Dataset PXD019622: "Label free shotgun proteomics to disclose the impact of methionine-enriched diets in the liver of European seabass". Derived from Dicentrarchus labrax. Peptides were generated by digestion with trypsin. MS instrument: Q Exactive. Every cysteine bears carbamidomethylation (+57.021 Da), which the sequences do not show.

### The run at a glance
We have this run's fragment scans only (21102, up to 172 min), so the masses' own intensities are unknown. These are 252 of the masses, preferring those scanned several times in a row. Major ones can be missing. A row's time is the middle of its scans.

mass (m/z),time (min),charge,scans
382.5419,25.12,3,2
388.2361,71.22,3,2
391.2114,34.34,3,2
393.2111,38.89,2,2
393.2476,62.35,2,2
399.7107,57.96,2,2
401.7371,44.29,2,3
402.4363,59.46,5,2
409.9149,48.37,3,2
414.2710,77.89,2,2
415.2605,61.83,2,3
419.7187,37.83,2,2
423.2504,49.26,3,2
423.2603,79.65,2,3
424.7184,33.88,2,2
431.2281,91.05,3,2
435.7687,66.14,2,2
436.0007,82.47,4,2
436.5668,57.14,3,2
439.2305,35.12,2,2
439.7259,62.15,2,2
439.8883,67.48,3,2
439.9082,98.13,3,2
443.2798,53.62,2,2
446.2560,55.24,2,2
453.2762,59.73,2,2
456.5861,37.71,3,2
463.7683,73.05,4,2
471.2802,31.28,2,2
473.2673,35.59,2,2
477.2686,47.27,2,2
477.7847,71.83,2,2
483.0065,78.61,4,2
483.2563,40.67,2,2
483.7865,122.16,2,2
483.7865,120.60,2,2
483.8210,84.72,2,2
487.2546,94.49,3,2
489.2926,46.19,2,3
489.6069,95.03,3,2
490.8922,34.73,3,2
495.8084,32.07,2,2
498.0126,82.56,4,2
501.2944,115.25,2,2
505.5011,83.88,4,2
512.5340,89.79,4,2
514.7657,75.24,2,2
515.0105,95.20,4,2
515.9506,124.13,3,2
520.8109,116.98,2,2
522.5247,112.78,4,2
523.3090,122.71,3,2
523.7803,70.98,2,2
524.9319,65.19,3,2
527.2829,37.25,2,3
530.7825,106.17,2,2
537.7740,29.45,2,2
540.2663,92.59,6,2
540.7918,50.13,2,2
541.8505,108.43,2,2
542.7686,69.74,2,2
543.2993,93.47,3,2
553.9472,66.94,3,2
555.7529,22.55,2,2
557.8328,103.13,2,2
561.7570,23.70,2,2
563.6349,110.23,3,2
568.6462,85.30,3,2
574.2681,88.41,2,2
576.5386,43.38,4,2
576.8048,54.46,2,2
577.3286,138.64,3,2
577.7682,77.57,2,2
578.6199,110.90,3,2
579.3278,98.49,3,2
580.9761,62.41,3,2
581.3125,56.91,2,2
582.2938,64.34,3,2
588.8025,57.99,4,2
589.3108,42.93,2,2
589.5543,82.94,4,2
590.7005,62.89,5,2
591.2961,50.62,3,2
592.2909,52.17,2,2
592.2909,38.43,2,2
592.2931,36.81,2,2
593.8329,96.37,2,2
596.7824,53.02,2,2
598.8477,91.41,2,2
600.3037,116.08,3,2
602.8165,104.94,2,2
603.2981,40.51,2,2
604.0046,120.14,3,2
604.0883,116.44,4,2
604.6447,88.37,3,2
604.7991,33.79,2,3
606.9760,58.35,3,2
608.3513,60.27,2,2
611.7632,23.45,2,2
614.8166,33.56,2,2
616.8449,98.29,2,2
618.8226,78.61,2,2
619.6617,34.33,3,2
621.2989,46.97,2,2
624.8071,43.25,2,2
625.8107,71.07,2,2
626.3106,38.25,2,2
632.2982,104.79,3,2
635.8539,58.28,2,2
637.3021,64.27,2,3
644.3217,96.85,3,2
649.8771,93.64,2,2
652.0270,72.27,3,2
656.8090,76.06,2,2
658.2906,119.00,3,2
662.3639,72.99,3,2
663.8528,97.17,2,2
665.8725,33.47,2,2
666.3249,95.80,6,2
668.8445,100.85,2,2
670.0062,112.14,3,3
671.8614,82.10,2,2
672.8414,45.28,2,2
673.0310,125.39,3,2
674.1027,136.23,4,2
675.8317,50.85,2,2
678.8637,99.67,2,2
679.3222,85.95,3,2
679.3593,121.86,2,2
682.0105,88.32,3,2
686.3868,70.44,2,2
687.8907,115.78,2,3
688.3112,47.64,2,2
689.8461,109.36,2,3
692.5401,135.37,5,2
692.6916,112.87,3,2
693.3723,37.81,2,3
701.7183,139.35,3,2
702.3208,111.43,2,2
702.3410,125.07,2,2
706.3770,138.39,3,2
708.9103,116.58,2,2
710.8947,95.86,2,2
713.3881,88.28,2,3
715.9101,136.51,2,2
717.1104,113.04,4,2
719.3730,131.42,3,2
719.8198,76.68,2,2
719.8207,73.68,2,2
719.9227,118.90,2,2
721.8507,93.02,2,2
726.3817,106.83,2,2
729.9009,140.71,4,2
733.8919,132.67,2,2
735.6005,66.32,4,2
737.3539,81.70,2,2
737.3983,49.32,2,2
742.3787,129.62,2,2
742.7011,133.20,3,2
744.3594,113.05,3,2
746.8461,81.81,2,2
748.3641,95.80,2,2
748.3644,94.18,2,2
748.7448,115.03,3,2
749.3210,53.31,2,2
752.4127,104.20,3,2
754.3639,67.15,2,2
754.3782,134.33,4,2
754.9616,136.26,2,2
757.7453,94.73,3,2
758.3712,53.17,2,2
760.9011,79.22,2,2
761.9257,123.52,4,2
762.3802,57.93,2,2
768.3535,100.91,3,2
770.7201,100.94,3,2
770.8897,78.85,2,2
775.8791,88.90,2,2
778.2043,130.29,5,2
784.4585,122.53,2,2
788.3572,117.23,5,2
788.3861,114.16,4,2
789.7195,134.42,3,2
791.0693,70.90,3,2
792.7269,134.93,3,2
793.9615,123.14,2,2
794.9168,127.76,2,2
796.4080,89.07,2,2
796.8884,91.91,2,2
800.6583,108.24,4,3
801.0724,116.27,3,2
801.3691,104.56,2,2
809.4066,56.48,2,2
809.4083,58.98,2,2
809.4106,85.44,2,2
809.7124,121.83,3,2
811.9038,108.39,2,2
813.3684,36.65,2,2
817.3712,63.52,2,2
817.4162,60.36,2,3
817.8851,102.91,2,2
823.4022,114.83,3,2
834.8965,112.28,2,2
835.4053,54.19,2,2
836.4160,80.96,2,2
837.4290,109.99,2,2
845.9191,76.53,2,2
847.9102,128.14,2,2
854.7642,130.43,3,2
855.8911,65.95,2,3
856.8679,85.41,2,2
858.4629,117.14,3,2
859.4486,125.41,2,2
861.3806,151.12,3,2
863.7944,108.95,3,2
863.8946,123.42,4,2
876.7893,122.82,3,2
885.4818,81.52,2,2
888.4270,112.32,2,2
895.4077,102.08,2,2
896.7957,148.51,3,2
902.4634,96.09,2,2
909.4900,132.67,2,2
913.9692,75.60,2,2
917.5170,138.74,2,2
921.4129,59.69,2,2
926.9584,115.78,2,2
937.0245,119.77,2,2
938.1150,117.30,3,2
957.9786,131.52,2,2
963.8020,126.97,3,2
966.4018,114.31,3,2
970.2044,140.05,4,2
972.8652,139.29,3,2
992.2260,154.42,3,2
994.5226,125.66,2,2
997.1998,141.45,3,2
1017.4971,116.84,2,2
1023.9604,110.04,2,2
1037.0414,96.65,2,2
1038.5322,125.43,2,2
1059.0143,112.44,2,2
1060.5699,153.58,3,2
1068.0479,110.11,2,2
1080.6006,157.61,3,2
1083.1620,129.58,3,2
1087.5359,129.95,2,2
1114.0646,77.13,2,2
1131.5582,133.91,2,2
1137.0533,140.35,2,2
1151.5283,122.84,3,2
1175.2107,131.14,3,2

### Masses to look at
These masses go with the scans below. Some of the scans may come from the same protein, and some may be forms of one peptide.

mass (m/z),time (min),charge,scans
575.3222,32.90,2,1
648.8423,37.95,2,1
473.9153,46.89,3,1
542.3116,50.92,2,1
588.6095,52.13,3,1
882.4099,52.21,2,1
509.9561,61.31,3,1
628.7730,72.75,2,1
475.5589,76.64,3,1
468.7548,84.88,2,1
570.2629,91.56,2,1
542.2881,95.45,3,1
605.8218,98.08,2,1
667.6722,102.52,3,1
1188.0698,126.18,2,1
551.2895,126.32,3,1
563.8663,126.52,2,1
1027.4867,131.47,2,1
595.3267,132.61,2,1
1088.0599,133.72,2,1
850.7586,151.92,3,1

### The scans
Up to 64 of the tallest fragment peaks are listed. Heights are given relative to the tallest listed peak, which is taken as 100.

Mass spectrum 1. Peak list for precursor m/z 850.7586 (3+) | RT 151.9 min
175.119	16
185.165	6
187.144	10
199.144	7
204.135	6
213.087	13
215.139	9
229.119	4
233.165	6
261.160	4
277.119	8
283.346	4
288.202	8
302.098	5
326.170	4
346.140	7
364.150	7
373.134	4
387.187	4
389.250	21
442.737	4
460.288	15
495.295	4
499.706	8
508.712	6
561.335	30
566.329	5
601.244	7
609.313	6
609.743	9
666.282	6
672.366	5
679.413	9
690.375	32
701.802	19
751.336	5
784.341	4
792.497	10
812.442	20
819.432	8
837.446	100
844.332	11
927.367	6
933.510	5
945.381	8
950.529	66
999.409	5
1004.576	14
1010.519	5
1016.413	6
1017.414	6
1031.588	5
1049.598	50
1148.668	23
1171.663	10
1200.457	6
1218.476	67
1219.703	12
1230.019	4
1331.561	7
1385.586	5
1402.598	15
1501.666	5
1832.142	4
Putative IDs:
* VN(deam)ADAEDQTASDLAVVLFETATLR	0.90
Explained peaks:
ion	m/z
y1	175.119
int. TL-CO	187.144
int. VV	199.144
int. TL	215.139
int. DL	229.119
int. LF-CO	233.165
int. LF	261.160
int. FE	277.119
y2	288.202
int. N(deam)AD	302.098
int. EDQ	373.134
int. ASDL	387.187
y3	389.250
y4	460.288
y5	561.335
y10-NH3(2+)	566.329
b6	601.244
y6-H2O	672.366
y6	690.375
y7-H2O	819.432
y7	837.446
b8	844.332
b9-H2O	927.367
y8-NH3	933.510
b9	945.381
y8	950.529
b10	1016.413
b10+i	1017.414
y9-H2O	1031.588
y9	1049.598
y10	1148.668
b12-H2O	1200.457
b12	1218.476
y11	1219.703
b13	1331.561
b14	1402.598
b15	1501.666

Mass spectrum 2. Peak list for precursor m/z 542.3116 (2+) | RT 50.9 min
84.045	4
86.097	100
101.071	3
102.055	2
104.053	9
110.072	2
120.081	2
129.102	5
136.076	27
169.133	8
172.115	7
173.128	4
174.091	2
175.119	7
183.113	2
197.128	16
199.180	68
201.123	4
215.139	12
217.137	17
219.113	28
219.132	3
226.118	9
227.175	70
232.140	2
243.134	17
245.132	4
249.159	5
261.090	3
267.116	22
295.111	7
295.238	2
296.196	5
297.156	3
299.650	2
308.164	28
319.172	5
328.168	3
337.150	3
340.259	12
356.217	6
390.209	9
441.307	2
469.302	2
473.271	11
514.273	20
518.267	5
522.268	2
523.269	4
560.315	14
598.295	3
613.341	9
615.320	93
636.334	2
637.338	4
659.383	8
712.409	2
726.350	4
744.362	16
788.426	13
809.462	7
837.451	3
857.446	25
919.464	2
Putative IDs:
* LLLEPQASGR	0.99
Explained peaks:
ion	m/z
Imm-E-H2O	84.045
Imm-L/I	86.097
Imm-Q	101.071
Imm-E	102.055
y1	175.119
a2	199.180
int. LE-CO	215.139
int. PQ	226.118
b2	227.175
y2	232.140
int. LE	243.134
int. PQA	297.156
y6-NH3(2+)	299.650
y6(2+)	308.164
y3	319.172
b3	340.259
int. LLE	356.217
y4	390.209
a4	441.307
b4	469.302
y5	518.267
y6-NH3	598.295
y6	615.320
y7-H2O	726.350
y7	744.362
y8	857.446

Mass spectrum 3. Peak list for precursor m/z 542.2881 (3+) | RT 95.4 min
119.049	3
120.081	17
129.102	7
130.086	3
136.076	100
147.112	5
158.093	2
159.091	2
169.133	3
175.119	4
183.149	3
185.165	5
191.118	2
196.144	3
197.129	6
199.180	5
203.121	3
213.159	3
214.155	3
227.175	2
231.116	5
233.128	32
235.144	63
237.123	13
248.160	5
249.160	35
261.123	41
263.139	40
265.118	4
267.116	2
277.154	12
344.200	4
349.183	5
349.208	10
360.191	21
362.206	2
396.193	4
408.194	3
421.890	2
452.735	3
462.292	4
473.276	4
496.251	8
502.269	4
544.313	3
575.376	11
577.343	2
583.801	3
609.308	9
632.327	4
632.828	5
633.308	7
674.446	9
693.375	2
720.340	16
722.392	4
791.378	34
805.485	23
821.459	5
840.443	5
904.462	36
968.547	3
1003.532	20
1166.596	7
Putative IDs:
* VYVPYVIASHFSSR	0.99
Explained peaks:
ion	m/z
Imm-F	120.081
Imm-Y	136.076
y1-NH3	158.093
int. VP-CO	169.133
y1	175.119
int. VI-CO	185.165
int. VP	197.129
int. VI	213.159
int. PY-CO	233.128
a2	235.144
int. PY	261.123
b2	263.139
b3-H2O	344.200
y3	349.183
int. YVP	360.191
b3	362.206
y7(2+)	396.193
y11(3+)	421.890
y8(2+)	452.735
int. PYVI	473.276
y4	496.251
y9(2+)	502.269
int. PYVIA	544.313
y10(2+)	583.801
y11(2+)	632.327
y11(2+)+i	632.828
y5	633.308
y6	720.340
y7	791.378
y8	904.462
y9	1003.532
y10	1166.596

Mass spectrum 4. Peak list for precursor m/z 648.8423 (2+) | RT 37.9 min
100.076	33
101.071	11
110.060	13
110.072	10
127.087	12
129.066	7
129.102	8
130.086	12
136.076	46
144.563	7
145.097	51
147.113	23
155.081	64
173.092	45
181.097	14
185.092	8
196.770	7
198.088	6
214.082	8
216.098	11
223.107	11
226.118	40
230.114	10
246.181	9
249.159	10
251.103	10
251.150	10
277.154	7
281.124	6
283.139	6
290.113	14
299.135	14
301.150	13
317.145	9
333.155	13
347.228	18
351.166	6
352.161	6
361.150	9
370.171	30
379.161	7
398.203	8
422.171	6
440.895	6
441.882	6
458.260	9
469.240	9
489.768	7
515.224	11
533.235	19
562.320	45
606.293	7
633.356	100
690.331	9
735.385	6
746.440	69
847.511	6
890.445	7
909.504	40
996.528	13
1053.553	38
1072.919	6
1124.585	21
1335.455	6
Putative IDs:
* ATAGSYIASQTVK	0.99
Explained peaks:
ion	m/z
Imm-Q	101.071
int. AG	129.066
y1-H2O	129.102
y1-NH3	130.086
Imm-Y	136.076
a2	145.097
y1	147.113
b2-H2O	155.081
b2	173.092
int. SQ-H2O	198.088
int. SQ	216.098
int. SY-CO	223.107
b3-H2O	226.118
int. QT	230.114
y2	246.181
int. YI-CO	249.159
int. SY	251.103
int. YI	277.154
b4-H2O	283.139
int. SQT-H2O	299.135
b4	301.150
int. SQT	317.145
y3	347.228
b5-H2O	370.171
int. AGSY	379.161
y4-NH3	458.260
y9-H2O(2+)	489.768
b6-H2O	533.235
y5	562.320
y6	633.356
y7	746.440
y8	909.504
y9	996.528
y10	1053.553
y11	1124.585

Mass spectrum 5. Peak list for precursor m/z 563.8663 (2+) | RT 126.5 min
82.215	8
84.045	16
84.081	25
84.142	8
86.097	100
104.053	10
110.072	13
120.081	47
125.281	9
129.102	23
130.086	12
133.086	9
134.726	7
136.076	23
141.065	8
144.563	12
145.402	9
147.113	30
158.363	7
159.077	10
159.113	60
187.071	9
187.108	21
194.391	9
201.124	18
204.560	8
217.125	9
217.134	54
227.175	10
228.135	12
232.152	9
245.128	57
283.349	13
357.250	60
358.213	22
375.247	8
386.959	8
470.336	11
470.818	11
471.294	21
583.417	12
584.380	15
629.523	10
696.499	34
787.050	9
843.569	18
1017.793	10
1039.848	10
Putative IDs:
* SVPFIIIPIK	0.99
Explained peaks:
ion	m/z
Imm-K-NH3	84.081
Imm-L/I	86.097
Imm-F	120.081
y1-H2O	129.102
y1-NH3	130.086
y1	147.113
a2	159.113
b2	187.108
int. PF-CO	217.134
int. II	227.175
int. PF	245.128
y3	357.250
int. PFI	358.213
y4	470.336
y8(2+)	470.818
int. PFII	471.294
y5	583.417
int. PFIII	584.380
y6	696.499
y7	843.569

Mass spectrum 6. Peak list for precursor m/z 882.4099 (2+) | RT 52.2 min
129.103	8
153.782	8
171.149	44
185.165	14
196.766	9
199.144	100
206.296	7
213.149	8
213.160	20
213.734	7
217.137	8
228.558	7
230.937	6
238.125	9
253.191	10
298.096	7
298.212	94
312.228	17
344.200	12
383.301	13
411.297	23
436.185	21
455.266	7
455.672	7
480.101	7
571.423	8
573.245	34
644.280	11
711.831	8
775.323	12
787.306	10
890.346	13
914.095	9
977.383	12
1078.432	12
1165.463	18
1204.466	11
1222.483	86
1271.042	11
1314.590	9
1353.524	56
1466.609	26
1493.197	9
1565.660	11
Putative IDs:
* VVVLMGSTSDMAHCEK	0.99
Explained peaks:
ion	m/z
y1-H2O	129.103
a2	171.149
int. VL-CO	185.165
b2	199.144
int. VL	213.160
int. HC	298.096
b3	298.212
int. VVL	312.228
int. VLM	344.200
a4	383.301
b4	411.297
y3	436.185
y4	573.245
y5	644.280
y6	775.323
y7	890.346
y8	977.383
y9	1078.432
y10	1165.463
y11-H2O	1204.466
y11	1222.483
y12	1353.524
y13	1466.609

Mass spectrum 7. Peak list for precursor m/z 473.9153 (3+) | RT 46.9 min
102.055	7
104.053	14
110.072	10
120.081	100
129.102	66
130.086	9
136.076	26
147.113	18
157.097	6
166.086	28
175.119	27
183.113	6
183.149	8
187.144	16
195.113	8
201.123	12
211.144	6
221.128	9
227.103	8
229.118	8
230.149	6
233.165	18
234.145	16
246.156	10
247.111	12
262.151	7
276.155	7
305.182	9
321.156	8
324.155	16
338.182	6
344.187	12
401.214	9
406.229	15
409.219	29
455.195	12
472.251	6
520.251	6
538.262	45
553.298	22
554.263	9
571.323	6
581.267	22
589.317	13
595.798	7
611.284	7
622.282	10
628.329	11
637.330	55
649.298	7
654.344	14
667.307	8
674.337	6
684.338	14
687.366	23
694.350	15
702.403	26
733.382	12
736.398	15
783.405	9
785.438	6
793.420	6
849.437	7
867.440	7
Putative IDs:
* TKPPEMVVEAYR	0.99
Explained peaks:
ion	m/z
Imm-E	102.055
Imm-M	104.053
Imm-Y	136.076
y1	175.119
b2	230.149
y2-NH3	321.156
int. PPE	324.155
y2	338.182
y3	409.219
int. PPEM	455.195
y4-H2O	520.251
y4	538.262
b5	553.298
int. PPEMV	554.263
y10(2+)	595.798
y5	637.330
b6-NH3	667.307
b6	684.338
y6	736.398
b7	783.405
y7	867.440

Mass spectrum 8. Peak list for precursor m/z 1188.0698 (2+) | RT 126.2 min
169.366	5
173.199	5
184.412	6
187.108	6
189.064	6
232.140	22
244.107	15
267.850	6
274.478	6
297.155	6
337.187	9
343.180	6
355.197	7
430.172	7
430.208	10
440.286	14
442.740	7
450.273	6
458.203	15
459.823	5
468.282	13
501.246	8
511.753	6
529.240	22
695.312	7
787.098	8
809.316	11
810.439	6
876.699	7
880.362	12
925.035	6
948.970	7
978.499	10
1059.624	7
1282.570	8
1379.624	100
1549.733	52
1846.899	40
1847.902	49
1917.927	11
Putative IDs:
* DVGWAPSIGLPTSTIASCSQDGR	0.90
Explained peaks:
ion	m/z
a2	187.108
y2	232.140
int. GW	244.107
int. PSIG	355.197
a4	430.208
b4	458.203
int. PSIGL	468.282
a5	501.246
b5	529.240
b7-H2O	695.312
y7	809.316
y8	880.362
b10-H2O	978.499
y12	1282.570
y13	1379.624
y15	1549.733
y18	1846.899
y18+i	1847.902
y19	1917.927

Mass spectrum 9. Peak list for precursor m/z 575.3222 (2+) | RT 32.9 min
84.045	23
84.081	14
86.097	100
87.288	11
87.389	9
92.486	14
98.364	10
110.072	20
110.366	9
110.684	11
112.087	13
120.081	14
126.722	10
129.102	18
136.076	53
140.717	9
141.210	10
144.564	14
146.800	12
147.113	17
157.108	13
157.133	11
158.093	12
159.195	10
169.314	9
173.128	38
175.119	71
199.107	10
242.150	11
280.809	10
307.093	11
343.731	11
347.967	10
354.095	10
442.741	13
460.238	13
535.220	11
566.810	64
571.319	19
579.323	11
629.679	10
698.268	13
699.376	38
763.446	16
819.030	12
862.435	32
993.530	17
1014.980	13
Putative IDs:
* RTEALQYIR	0.99
Explained peaks:
ion	m/z
Imm-E-H2O	84.045
Imm-L/I	86.097
Imm-R-NH3	112.087
Imm-Y	136.076
y1-H2O	157.108
y1-NH3	158.093
y1	175.119
int. LQ	242.150
precursor-NH3(2+)	566.810
b5	571.319
y4	579.323
b6	699.376
y6	763.446
b7	862.435
y8	993.530

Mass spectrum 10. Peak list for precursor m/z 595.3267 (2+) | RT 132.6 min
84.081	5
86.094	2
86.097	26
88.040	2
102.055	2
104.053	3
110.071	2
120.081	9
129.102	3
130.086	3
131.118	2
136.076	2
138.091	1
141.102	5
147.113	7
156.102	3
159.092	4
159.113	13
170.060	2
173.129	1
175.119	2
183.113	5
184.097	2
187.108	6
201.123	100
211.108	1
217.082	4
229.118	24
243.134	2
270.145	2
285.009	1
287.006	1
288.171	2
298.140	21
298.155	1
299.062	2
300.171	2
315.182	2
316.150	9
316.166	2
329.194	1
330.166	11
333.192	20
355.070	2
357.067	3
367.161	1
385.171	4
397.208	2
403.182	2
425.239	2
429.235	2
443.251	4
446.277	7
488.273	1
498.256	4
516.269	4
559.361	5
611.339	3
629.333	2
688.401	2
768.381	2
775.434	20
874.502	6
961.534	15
Putative IDs:
* DLSVSELLWK	0.99
Explained peaks:
ion	m/z
Imm-K-NH3	84.081
Imm-L/I	86.097
a1	88.040
Imm-E	102.055
y1-H2O	129.102
y1-NH3	130.086
y1	147.113
Imm-W	159.092
int. SV-CO	159.113
int. SV	187.108
a2	201.123
b2-H2O	211.108
int. SE	217.082
b2	229.118
int. EL	243.134
b3-H2O	298.140
int. LW	300.171
y2-H2O	315.182
b3	316.150
y2-NH3	316.166
int. SEL	330.166
y2	333.192
b4-H2O	397.208
int. SVSE	403.182
int. VSEL	429.235
int. SELL	443.251
y3	446.277
y4	559.361
y5	688.401
y6	775.434
y7	874.502
y8	961.534

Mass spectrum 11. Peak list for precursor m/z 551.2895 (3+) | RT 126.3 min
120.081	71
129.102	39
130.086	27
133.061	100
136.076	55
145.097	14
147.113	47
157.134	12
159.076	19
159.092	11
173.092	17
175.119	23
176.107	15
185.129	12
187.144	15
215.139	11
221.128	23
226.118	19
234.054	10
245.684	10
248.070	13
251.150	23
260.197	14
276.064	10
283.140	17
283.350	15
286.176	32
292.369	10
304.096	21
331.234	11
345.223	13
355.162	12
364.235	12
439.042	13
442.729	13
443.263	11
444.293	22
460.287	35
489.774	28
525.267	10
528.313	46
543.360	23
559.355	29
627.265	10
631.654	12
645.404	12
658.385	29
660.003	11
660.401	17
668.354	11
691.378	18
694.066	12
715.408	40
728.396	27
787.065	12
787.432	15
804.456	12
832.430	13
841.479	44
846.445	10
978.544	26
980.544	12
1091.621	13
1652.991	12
Putative IDs:
* DCTALLHLYYAALK	0.99
Explained peaks:
ion	m/z
y1-H2O	129.102
y1-NH3	130.086
Imm-Y	136.076
y1	147.113
a2	248.070
y2	260.197
b2	276.064
int. TAL	286.176
y3	331.234
int. LLH	364.235
y8(2+)	489.774
y6	728.396
y7	841.479
y8	978.544
y9	1091.621

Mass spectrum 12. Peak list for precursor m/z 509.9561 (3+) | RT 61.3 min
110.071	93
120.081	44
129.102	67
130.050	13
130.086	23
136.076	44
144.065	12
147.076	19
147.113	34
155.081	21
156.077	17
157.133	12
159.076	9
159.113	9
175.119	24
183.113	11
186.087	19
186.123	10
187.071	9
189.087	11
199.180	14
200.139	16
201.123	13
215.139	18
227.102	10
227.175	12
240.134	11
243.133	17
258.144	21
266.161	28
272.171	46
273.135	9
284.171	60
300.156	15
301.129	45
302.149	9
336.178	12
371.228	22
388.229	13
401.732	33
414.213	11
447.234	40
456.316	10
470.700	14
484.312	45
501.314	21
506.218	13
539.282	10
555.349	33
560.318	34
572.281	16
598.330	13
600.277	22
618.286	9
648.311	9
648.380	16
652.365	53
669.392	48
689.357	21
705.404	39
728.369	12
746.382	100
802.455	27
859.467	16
Putative IDs:
* KELIANLGEIYHK	0.99
Explained peaks:
ion	m/z
Imm-H	110.071
y1-H2O	129.102
y1-NH3	130.086
Imm-Y	136.076
y1	147.113
int. GE-CO	159.076
int. AN	186.087
int. GE	187.071
int. LI-CO	199.180
int. EL-CO	215.139
int. LI	227.175
b2-H2O	240.134
int. EL	243.133
b2	258.144
y2-H2O	266.161
int. YH-CO	273.135
y2	284.171
int. LGE	300.156
int. YH	301.129
y5-H2O(2+)	336.178
b3	371.228
int. IYH	414.213
y3	447.234
a4	456.316
b4	484.312
b5	555.349
y4	560.318
b6-NH3	652.365
b6	669.392
y5	689.357
y6-H2O	728.369
y6	746.382
y7	859.467
Another precursor seems to contribute: DTPGFIVNR (2+), giving y1 175.119, y3 388.229, y4 501.314, y5 648.380, y6 705.404, y7 802.455

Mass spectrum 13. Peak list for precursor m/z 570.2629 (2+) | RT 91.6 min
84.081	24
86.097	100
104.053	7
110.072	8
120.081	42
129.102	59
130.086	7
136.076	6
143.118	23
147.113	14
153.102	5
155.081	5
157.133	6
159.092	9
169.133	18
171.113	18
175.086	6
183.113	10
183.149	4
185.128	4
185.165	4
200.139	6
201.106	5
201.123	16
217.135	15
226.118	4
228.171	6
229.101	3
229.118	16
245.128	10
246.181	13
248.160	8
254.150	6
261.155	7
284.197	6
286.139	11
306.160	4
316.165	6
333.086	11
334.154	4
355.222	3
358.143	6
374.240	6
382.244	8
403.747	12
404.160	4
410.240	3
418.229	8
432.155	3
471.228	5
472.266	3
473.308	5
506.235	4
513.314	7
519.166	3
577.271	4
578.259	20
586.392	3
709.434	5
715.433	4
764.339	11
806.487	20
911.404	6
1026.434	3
Putative IDs:
* LDFWCGDVK	0.99
Explained peaks:
ion	m/z
Imm-K-NH3	84.081
Imm-L/I	86.097
Imm-F	120.081
y1-H2O	129.102
y1-NH3	130.086
y1	147.113
Imm-W	159.092
y4-NH3(2+)	201.106
a2	201.123
y2-H2O	228.171
b2	229.118
y2	246.181
int. CGD	333.086
y4	418.229
int. CGDV	432.155
int. WCGD	519.166
y5	578.259
y6	764.339
y7	911.404
y8	1026.434

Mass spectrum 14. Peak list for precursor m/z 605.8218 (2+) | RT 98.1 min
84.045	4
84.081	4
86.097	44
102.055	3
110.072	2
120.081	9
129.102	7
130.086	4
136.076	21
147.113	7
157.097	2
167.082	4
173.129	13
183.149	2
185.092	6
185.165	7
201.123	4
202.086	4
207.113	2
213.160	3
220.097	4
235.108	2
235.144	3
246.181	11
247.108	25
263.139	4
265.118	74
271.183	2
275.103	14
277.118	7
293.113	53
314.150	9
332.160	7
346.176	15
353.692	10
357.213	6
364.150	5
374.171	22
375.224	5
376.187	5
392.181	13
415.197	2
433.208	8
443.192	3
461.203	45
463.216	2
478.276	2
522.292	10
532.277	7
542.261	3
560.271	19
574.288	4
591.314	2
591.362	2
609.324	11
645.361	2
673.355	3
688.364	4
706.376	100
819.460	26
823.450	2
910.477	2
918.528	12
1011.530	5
Putative IDs:
* EYVLPSFEVK	0.99
Explained peaks:
ion	m/z
Imm-E-H2O	84.045
Imm-K-NH3	84.081
Imm-L/I	86.097
a1	102.055
Imm-F	120.081
y1-H2O	129.102
y1-NH3	130.086
Imm-Y	136.076
y1	147.113
int. PS-CO	157.097
int. PS-H2O	167.082
int. PS	185.092
int. VL-CO	185.165
int. SF-CO	207.113
int. VL	213.160
int. SF	235.108
int. YV-CO	235.144
y2	246.181
int. YV	263.139
a2	265.118
b2-H2O	275.103
int. FE	277.118
b2	293.113
int. PSF-H2O	314.150
int. PSF	332.160
y6(2+)	353.692
y3-H2O	357.213
int. SFE	364.150
b3-H2O	374.171
y3	375.224
int. FEV	376.187
b3	392.181
int. PSFE	461.203
int. SFEV	463.216
y4	522.292
int. PSFEV	560.271
y5-H2O	591.314
y5	609.324
y6-H2O	688.364
y6	706.376
y7	819.460
y8	918.528
Another precursor seems to contribute: TVTSTMLGVFR (2+), giving b2 201.123, y4 478.276, y5 591.362, y7 823.450, y8 910.477, y9 1011.530

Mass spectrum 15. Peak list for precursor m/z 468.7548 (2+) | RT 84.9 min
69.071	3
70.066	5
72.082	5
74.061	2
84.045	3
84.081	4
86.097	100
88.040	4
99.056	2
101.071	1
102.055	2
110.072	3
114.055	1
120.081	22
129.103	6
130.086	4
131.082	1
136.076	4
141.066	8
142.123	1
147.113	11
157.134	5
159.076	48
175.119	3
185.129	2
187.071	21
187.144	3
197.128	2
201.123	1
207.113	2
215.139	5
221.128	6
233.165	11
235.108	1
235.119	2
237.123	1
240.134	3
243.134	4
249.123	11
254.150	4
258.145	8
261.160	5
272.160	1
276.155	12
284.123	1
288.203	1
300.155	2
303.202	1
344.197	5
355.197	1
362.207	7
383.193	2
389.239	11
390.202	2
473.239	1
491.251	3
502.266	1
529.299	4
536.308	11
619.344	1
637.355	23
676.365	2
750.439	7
Putative IDs:
* DAITFLEK	0.99
Explained peaks:
ion	m/z
Imm-T	74.061
Imm-E-H2O	84.045
Imm-K-NH3	84.081
Imm-L/I	86.097
a1	88.040
Imm-E	102.055
Imm-F	120.081
y1-H2O	129.103
y1-NH3	130.086
y1	147.113
int. AI-CO	157.134
a2	159.076
int. AI	185.129
b2	187.071
int. IT-CO	187.144
int. IT-H2O	197.128
int. IT	215.139
int. TF-CO	221.128
int. FL-CO	233.165
int. LE	243.134
int. TF	249.123
y2-H2O	258.145
int. FL	261.160
a3	272.160
y2	276.155
b3	300.155
int. ITF-H2O	344.197
int. ITF	362.207
b4-H2O	383.193
y3	389.239
int. FLE	390.202
int. TFLE	491.251
y4	536.308
y5-H2O	619.344
y5	637.355
y6	750.439

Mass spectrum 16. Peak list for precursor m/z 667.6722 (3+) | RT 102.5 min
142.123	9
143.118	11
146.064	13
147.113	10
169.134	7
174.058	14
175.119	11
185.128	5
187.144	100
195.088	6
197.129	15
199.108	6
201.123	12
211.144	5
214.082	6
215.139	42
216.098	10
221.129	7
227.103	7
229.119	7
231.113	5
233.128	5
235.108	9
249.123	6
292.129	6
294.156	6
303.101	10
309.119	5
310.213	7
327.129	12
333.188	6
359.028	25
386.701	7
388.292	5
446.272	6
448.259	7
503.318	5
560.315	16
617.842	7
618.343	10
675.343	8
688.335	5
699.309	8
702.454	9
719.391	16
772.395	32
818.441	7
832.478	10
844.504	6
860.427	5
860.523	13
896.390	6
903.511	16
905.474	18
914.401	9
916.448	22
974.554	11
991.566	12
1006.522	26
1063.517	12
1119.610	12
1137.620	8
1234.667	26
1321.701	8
Putative IDs:
* TLFTGCSPYAALTDDLKK	0.99
Explained peaks:
ion	m/z
y1	147.113
int. AL	185.128
a2	187.144
b2-H2O	197.129
int. DL-CO	201.123
b2	215.139
int. FT-CO	221.129
int. DL	229.119
int. FT-H2O	231.113
int. YA	235.108
int. FT	249.123
y3	388.292
y4	503.318
y11(2+)	617.842
y5	618.343
y6	719.391
y7	832.478
y8	903.511
y9	974.554
y10-H2O	1119.610
y10	1137.620
y11	1234.667
y12	1321.701

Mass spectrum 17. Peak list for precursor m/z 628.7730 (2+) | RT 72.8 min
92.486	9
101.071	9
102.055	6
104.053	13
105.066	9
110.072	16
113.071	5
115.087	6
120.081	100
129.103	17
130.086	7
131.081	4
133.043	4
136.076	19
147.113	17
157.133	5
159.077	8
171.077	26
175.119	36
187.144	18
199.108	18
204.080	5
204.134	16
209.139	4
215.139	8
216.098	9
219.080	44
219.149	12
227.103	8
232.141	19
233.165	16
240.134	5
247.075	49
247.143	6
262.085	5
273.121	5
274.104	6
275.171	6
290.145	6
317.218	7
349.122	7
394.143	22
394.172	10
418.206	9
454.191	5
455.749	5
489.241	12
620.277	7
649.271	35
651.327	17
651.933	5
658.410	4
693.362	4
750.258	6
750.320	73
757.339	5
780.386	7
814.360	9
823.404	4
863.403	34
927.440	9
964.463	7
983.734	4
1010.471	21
Putative IDs:
* DMFLTCAQDR	0.99
Explained peaks:
ion	m/z
Imm-Q	101.071
Imm-M	104.053
Imm-F	120.081
Imm-C(cam)	133.043
y1	175.119
int. LT-CO	187.144
int. LT	215.139
a2	219.080
b2	247.075
int. TC	262.085
y2-NH3	273.121
y2	290.145
b3	394.143
y3	418.206
y4	489.241
y5	649.271
y6	750.320
y7	863.403
y8	1010.471

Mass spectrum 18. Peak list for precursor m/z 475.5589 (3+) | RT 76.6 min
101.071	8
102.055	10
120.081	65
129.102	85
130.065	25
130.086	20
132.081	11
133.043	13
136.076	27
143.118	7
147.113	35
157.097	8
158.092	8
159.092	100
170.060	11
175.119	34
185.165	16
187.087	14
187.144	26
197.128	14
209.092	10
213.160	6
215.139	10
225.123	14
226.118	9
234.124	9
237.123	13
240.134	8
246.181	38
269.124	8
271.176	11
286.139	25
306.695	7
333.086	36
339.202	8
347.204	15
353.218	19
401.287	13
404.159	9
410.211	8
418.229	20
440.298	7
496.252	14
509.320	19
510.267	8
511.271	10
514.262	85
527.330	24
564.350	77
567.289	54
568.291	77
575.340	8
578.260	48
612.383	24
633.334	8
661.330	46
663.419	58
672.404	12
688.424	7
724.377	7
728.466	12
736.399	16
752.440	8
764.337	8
Relative to scan 13, this peptide measures about 285.14 Da heavier. Recurring here: that scan's y1, y2, y4, y5 and y6. Moved by the same mass: that scan's b2 to 514.262 (b4 here).
Putative IDs:
* ERLDFWCGDVK	0.99
Explained peaks:
ion	m/z
a1	102.055
Imm-F	120.081
y1-H2O	129.102
y1-NH3	130.086
Imm-C(cam)	133.043
y1	147.113
Imm-W	159.092
y2	246.181
b2-NH3	269.124
int. CGD	333.086
y4	418.229
b4-H2O	496.252
b4	514.262
y5	578.260
a5	633.334
b5	661.330
y6	764.337

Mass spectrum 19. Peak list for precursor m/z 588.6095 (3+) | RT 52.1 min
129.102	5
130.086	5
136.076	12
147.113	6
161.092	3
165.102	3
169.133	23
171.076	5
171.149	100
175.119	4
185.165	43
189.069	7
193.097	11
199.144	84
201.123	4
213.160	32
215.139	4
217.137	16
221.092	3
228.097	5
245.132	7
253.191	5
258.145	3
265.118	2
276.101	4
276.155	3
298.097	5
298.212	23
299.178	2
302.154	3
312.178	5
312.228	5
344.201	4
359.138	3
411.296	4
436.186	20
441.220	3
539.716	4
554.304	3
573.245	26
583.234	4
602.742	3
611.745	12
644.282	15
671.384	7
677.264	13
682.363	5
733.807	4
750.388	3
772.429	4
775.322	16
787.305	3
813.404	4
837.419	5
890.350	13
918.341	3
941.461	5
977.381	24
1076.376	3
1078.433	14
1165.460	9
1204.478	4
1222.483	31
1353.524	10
The same neutral mass as scan 6, at another charge and at about the same time. The peaks in common include scan 6's y5, y6, y7, y8, y9, y10, y11 and y12.
Putative IDs:
* VVVLMGSTSDMAHCEK	0.99
Explained peaks:
ion	m/z
y1-H2O	129.102
y1-NH3	130.086
y1	147.113
a2	171.149
int. VL-CO	185.165
int. MG	189.069
b2	199.144
int. VL	213.160
int. LM-CO	217.137
int. LM	245.132
y2-H2O	258.145
int. MGS	276.101
y2	276.155
int. HC	298.097
b3	298.212
int. LMG	302.154
int. VVL	312.228
int. VLM	344.201
b4	411.296
y3	436.186
y9(2+)	539.716
y4	573.245
y10(2+)	583.234
y11-H2O(2+)	602.742
y11(2+)	611.745
y5	644.282
y12(2+)	677.264
y13(2+)	733.807
y6	775.322
y7	890.350
y8	977.381
y9	1078.433
y10	1165.460
y11-H2O	1204.478
y11	1222.483
y12	1353.524

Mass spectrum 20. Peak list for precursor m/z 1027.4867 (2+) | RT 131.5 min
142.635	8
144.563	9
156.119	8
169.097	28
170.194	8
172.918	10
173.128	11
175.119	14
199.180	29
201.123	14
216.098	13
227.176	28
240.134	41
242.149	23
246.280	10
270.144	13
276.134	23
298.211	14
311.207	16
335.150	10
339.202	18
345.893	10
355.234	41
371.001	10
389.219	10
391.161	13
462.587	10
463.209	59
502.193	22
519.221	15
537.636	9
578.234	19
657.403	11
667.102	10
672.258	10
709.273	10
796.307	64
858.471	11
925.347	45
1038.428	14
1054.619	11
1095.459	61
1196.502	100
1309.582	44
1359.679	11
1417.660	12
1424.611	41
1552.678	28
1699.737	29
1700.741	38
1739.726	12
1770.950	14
Putative IDs:
* LLQFQDLTGLESMDQCR	0.99
Explained peaks:
ion	m/z
y1	175.119
a2	199.180
b2	227.176
int. LQ	242.149
int. QF	276.134
y2	335.150
b3	355.234
int. LQF	389.219
int. FQD	391.161
y3	463.209
int. QFQD	519.221
y4	578.234
y5	709.273
y6	796.307
b7	858.471
y7	925.347
y8	1038.428
y9	1095.459
y10	1196.502
y11	1309.582
y12	1424.611
y13	1552.678
y14	1699.737
y14+i	1700.741

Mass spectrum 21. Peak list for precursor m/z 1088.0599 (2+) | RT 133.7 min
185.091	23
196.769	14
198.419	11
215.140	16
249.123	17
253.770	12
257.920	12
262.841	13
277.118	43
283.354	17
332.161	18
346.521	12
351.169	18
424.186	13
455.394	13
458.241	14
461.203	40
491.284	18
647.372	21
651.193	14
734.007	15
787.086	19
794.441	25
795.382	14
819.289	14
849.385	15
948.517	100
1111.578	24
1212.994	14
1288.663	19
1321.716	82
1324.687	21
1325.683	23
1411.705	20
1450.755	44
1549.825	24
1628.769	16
Putative IDs:
* FETTFVEPLYPGFGVGTSVK	0.90
Explained peaks:
ion	m/z
a2	249.123
b2	277.118
int. PGFGV	458.241
b4-H2O	461.203
y5	491.284
y7	647.372
y8	794.441
y10	948.517
y11	1111.578
y13	1321.716
y14	1450.755
y15	1549.825

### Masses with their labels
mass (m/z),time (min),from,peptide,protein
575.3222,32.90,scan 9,RTEALQYIR,Complement component c3-1 (F8R8R0)
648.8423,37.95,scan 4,ATAGSYIASQTVK,Proteasome subunit beta (A0A8C4NR21)
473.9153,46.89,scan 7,TKPPEMVVEAYR,PROSC
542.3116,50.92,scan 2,LLLEPQASGR,paics
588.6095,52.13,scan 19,VVVLMGSTSDMAHCEK,paics
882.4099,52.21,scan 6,VVVLMGSTSDMAHCEK,paics
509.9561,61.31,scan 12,KELIANLGEIYHK,ehd1a
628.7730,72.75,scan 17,DMFLTCAQDR,Echinoderm microtubule-associated protein-like 4 (A0A8P4GBP2)
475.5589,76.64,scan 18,ERLDFWCGDVK,psmd13
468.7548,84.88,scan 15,DAITFLEK,psmd13
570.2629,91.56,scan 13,LDFWCGDVK,psmd13
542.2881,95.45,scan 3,VYVPYVIASHFSSR,Metalloendopeptidase (A0A8C4I9E4)
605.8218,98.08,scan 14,EYVLPSFEVK,Complement component c3-1 (F8R8R0)
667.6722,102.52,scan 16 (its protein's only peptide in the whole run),TLFTGCSPYAALTDDLKK,tmem38b (rests on one peptide)
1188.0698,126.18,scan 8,DVGWAPSIGLPTSTIASCSQDGR,sec13
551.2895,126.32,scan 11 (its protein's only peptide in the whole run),DCTALLHLYYAALK,FAD synthase (A0A8C4F400) (rests on one peptide)
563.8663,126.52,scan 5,SVPFIIIPIK,Complement component c3-1 (F8R8R0)
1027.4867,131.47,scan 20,LLQFQDLTGLESMDQCR,faf2
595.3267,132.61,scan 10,DLSVSELLWK,Metalloendopeptidase (A0A8C4I9E4)
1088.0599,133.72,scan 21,FETTFVEPLYPGFGVGTSVK,ftr82
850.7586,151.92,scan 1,VN(deam)ADAEDQTASDLAVVLFETATLR,Endoplasmin (A0A8C4HS86)

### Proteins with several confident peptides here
- Scans 2, 6 and 19: 2 peptides of PurE domain-containing protein (paics, A0A8C4F1X2). These scans cover residues 858-883 of its 1025 residues.
- Scans 3 and 10: 2 peptides of Metalloendopeptidase (A0A8C4I9E4). These scans cover residues 31-40 and 86-99 of its 264 residues.
- Scans 5, 9 and 14: 3 peptides of Complement component c3-1 (C3, F8R8R0). These scans cover residues 233-242, 885-894 and 1033-1041 of its 1653 residues.
- Scans 13, 15 and 18: 3 peptides of 26S proteasome non-ATPase regulatory subunit 13 (psmd13, A0A8P4KGT8). These scans cover residues 94-101 and 353-363 of its 378 residues.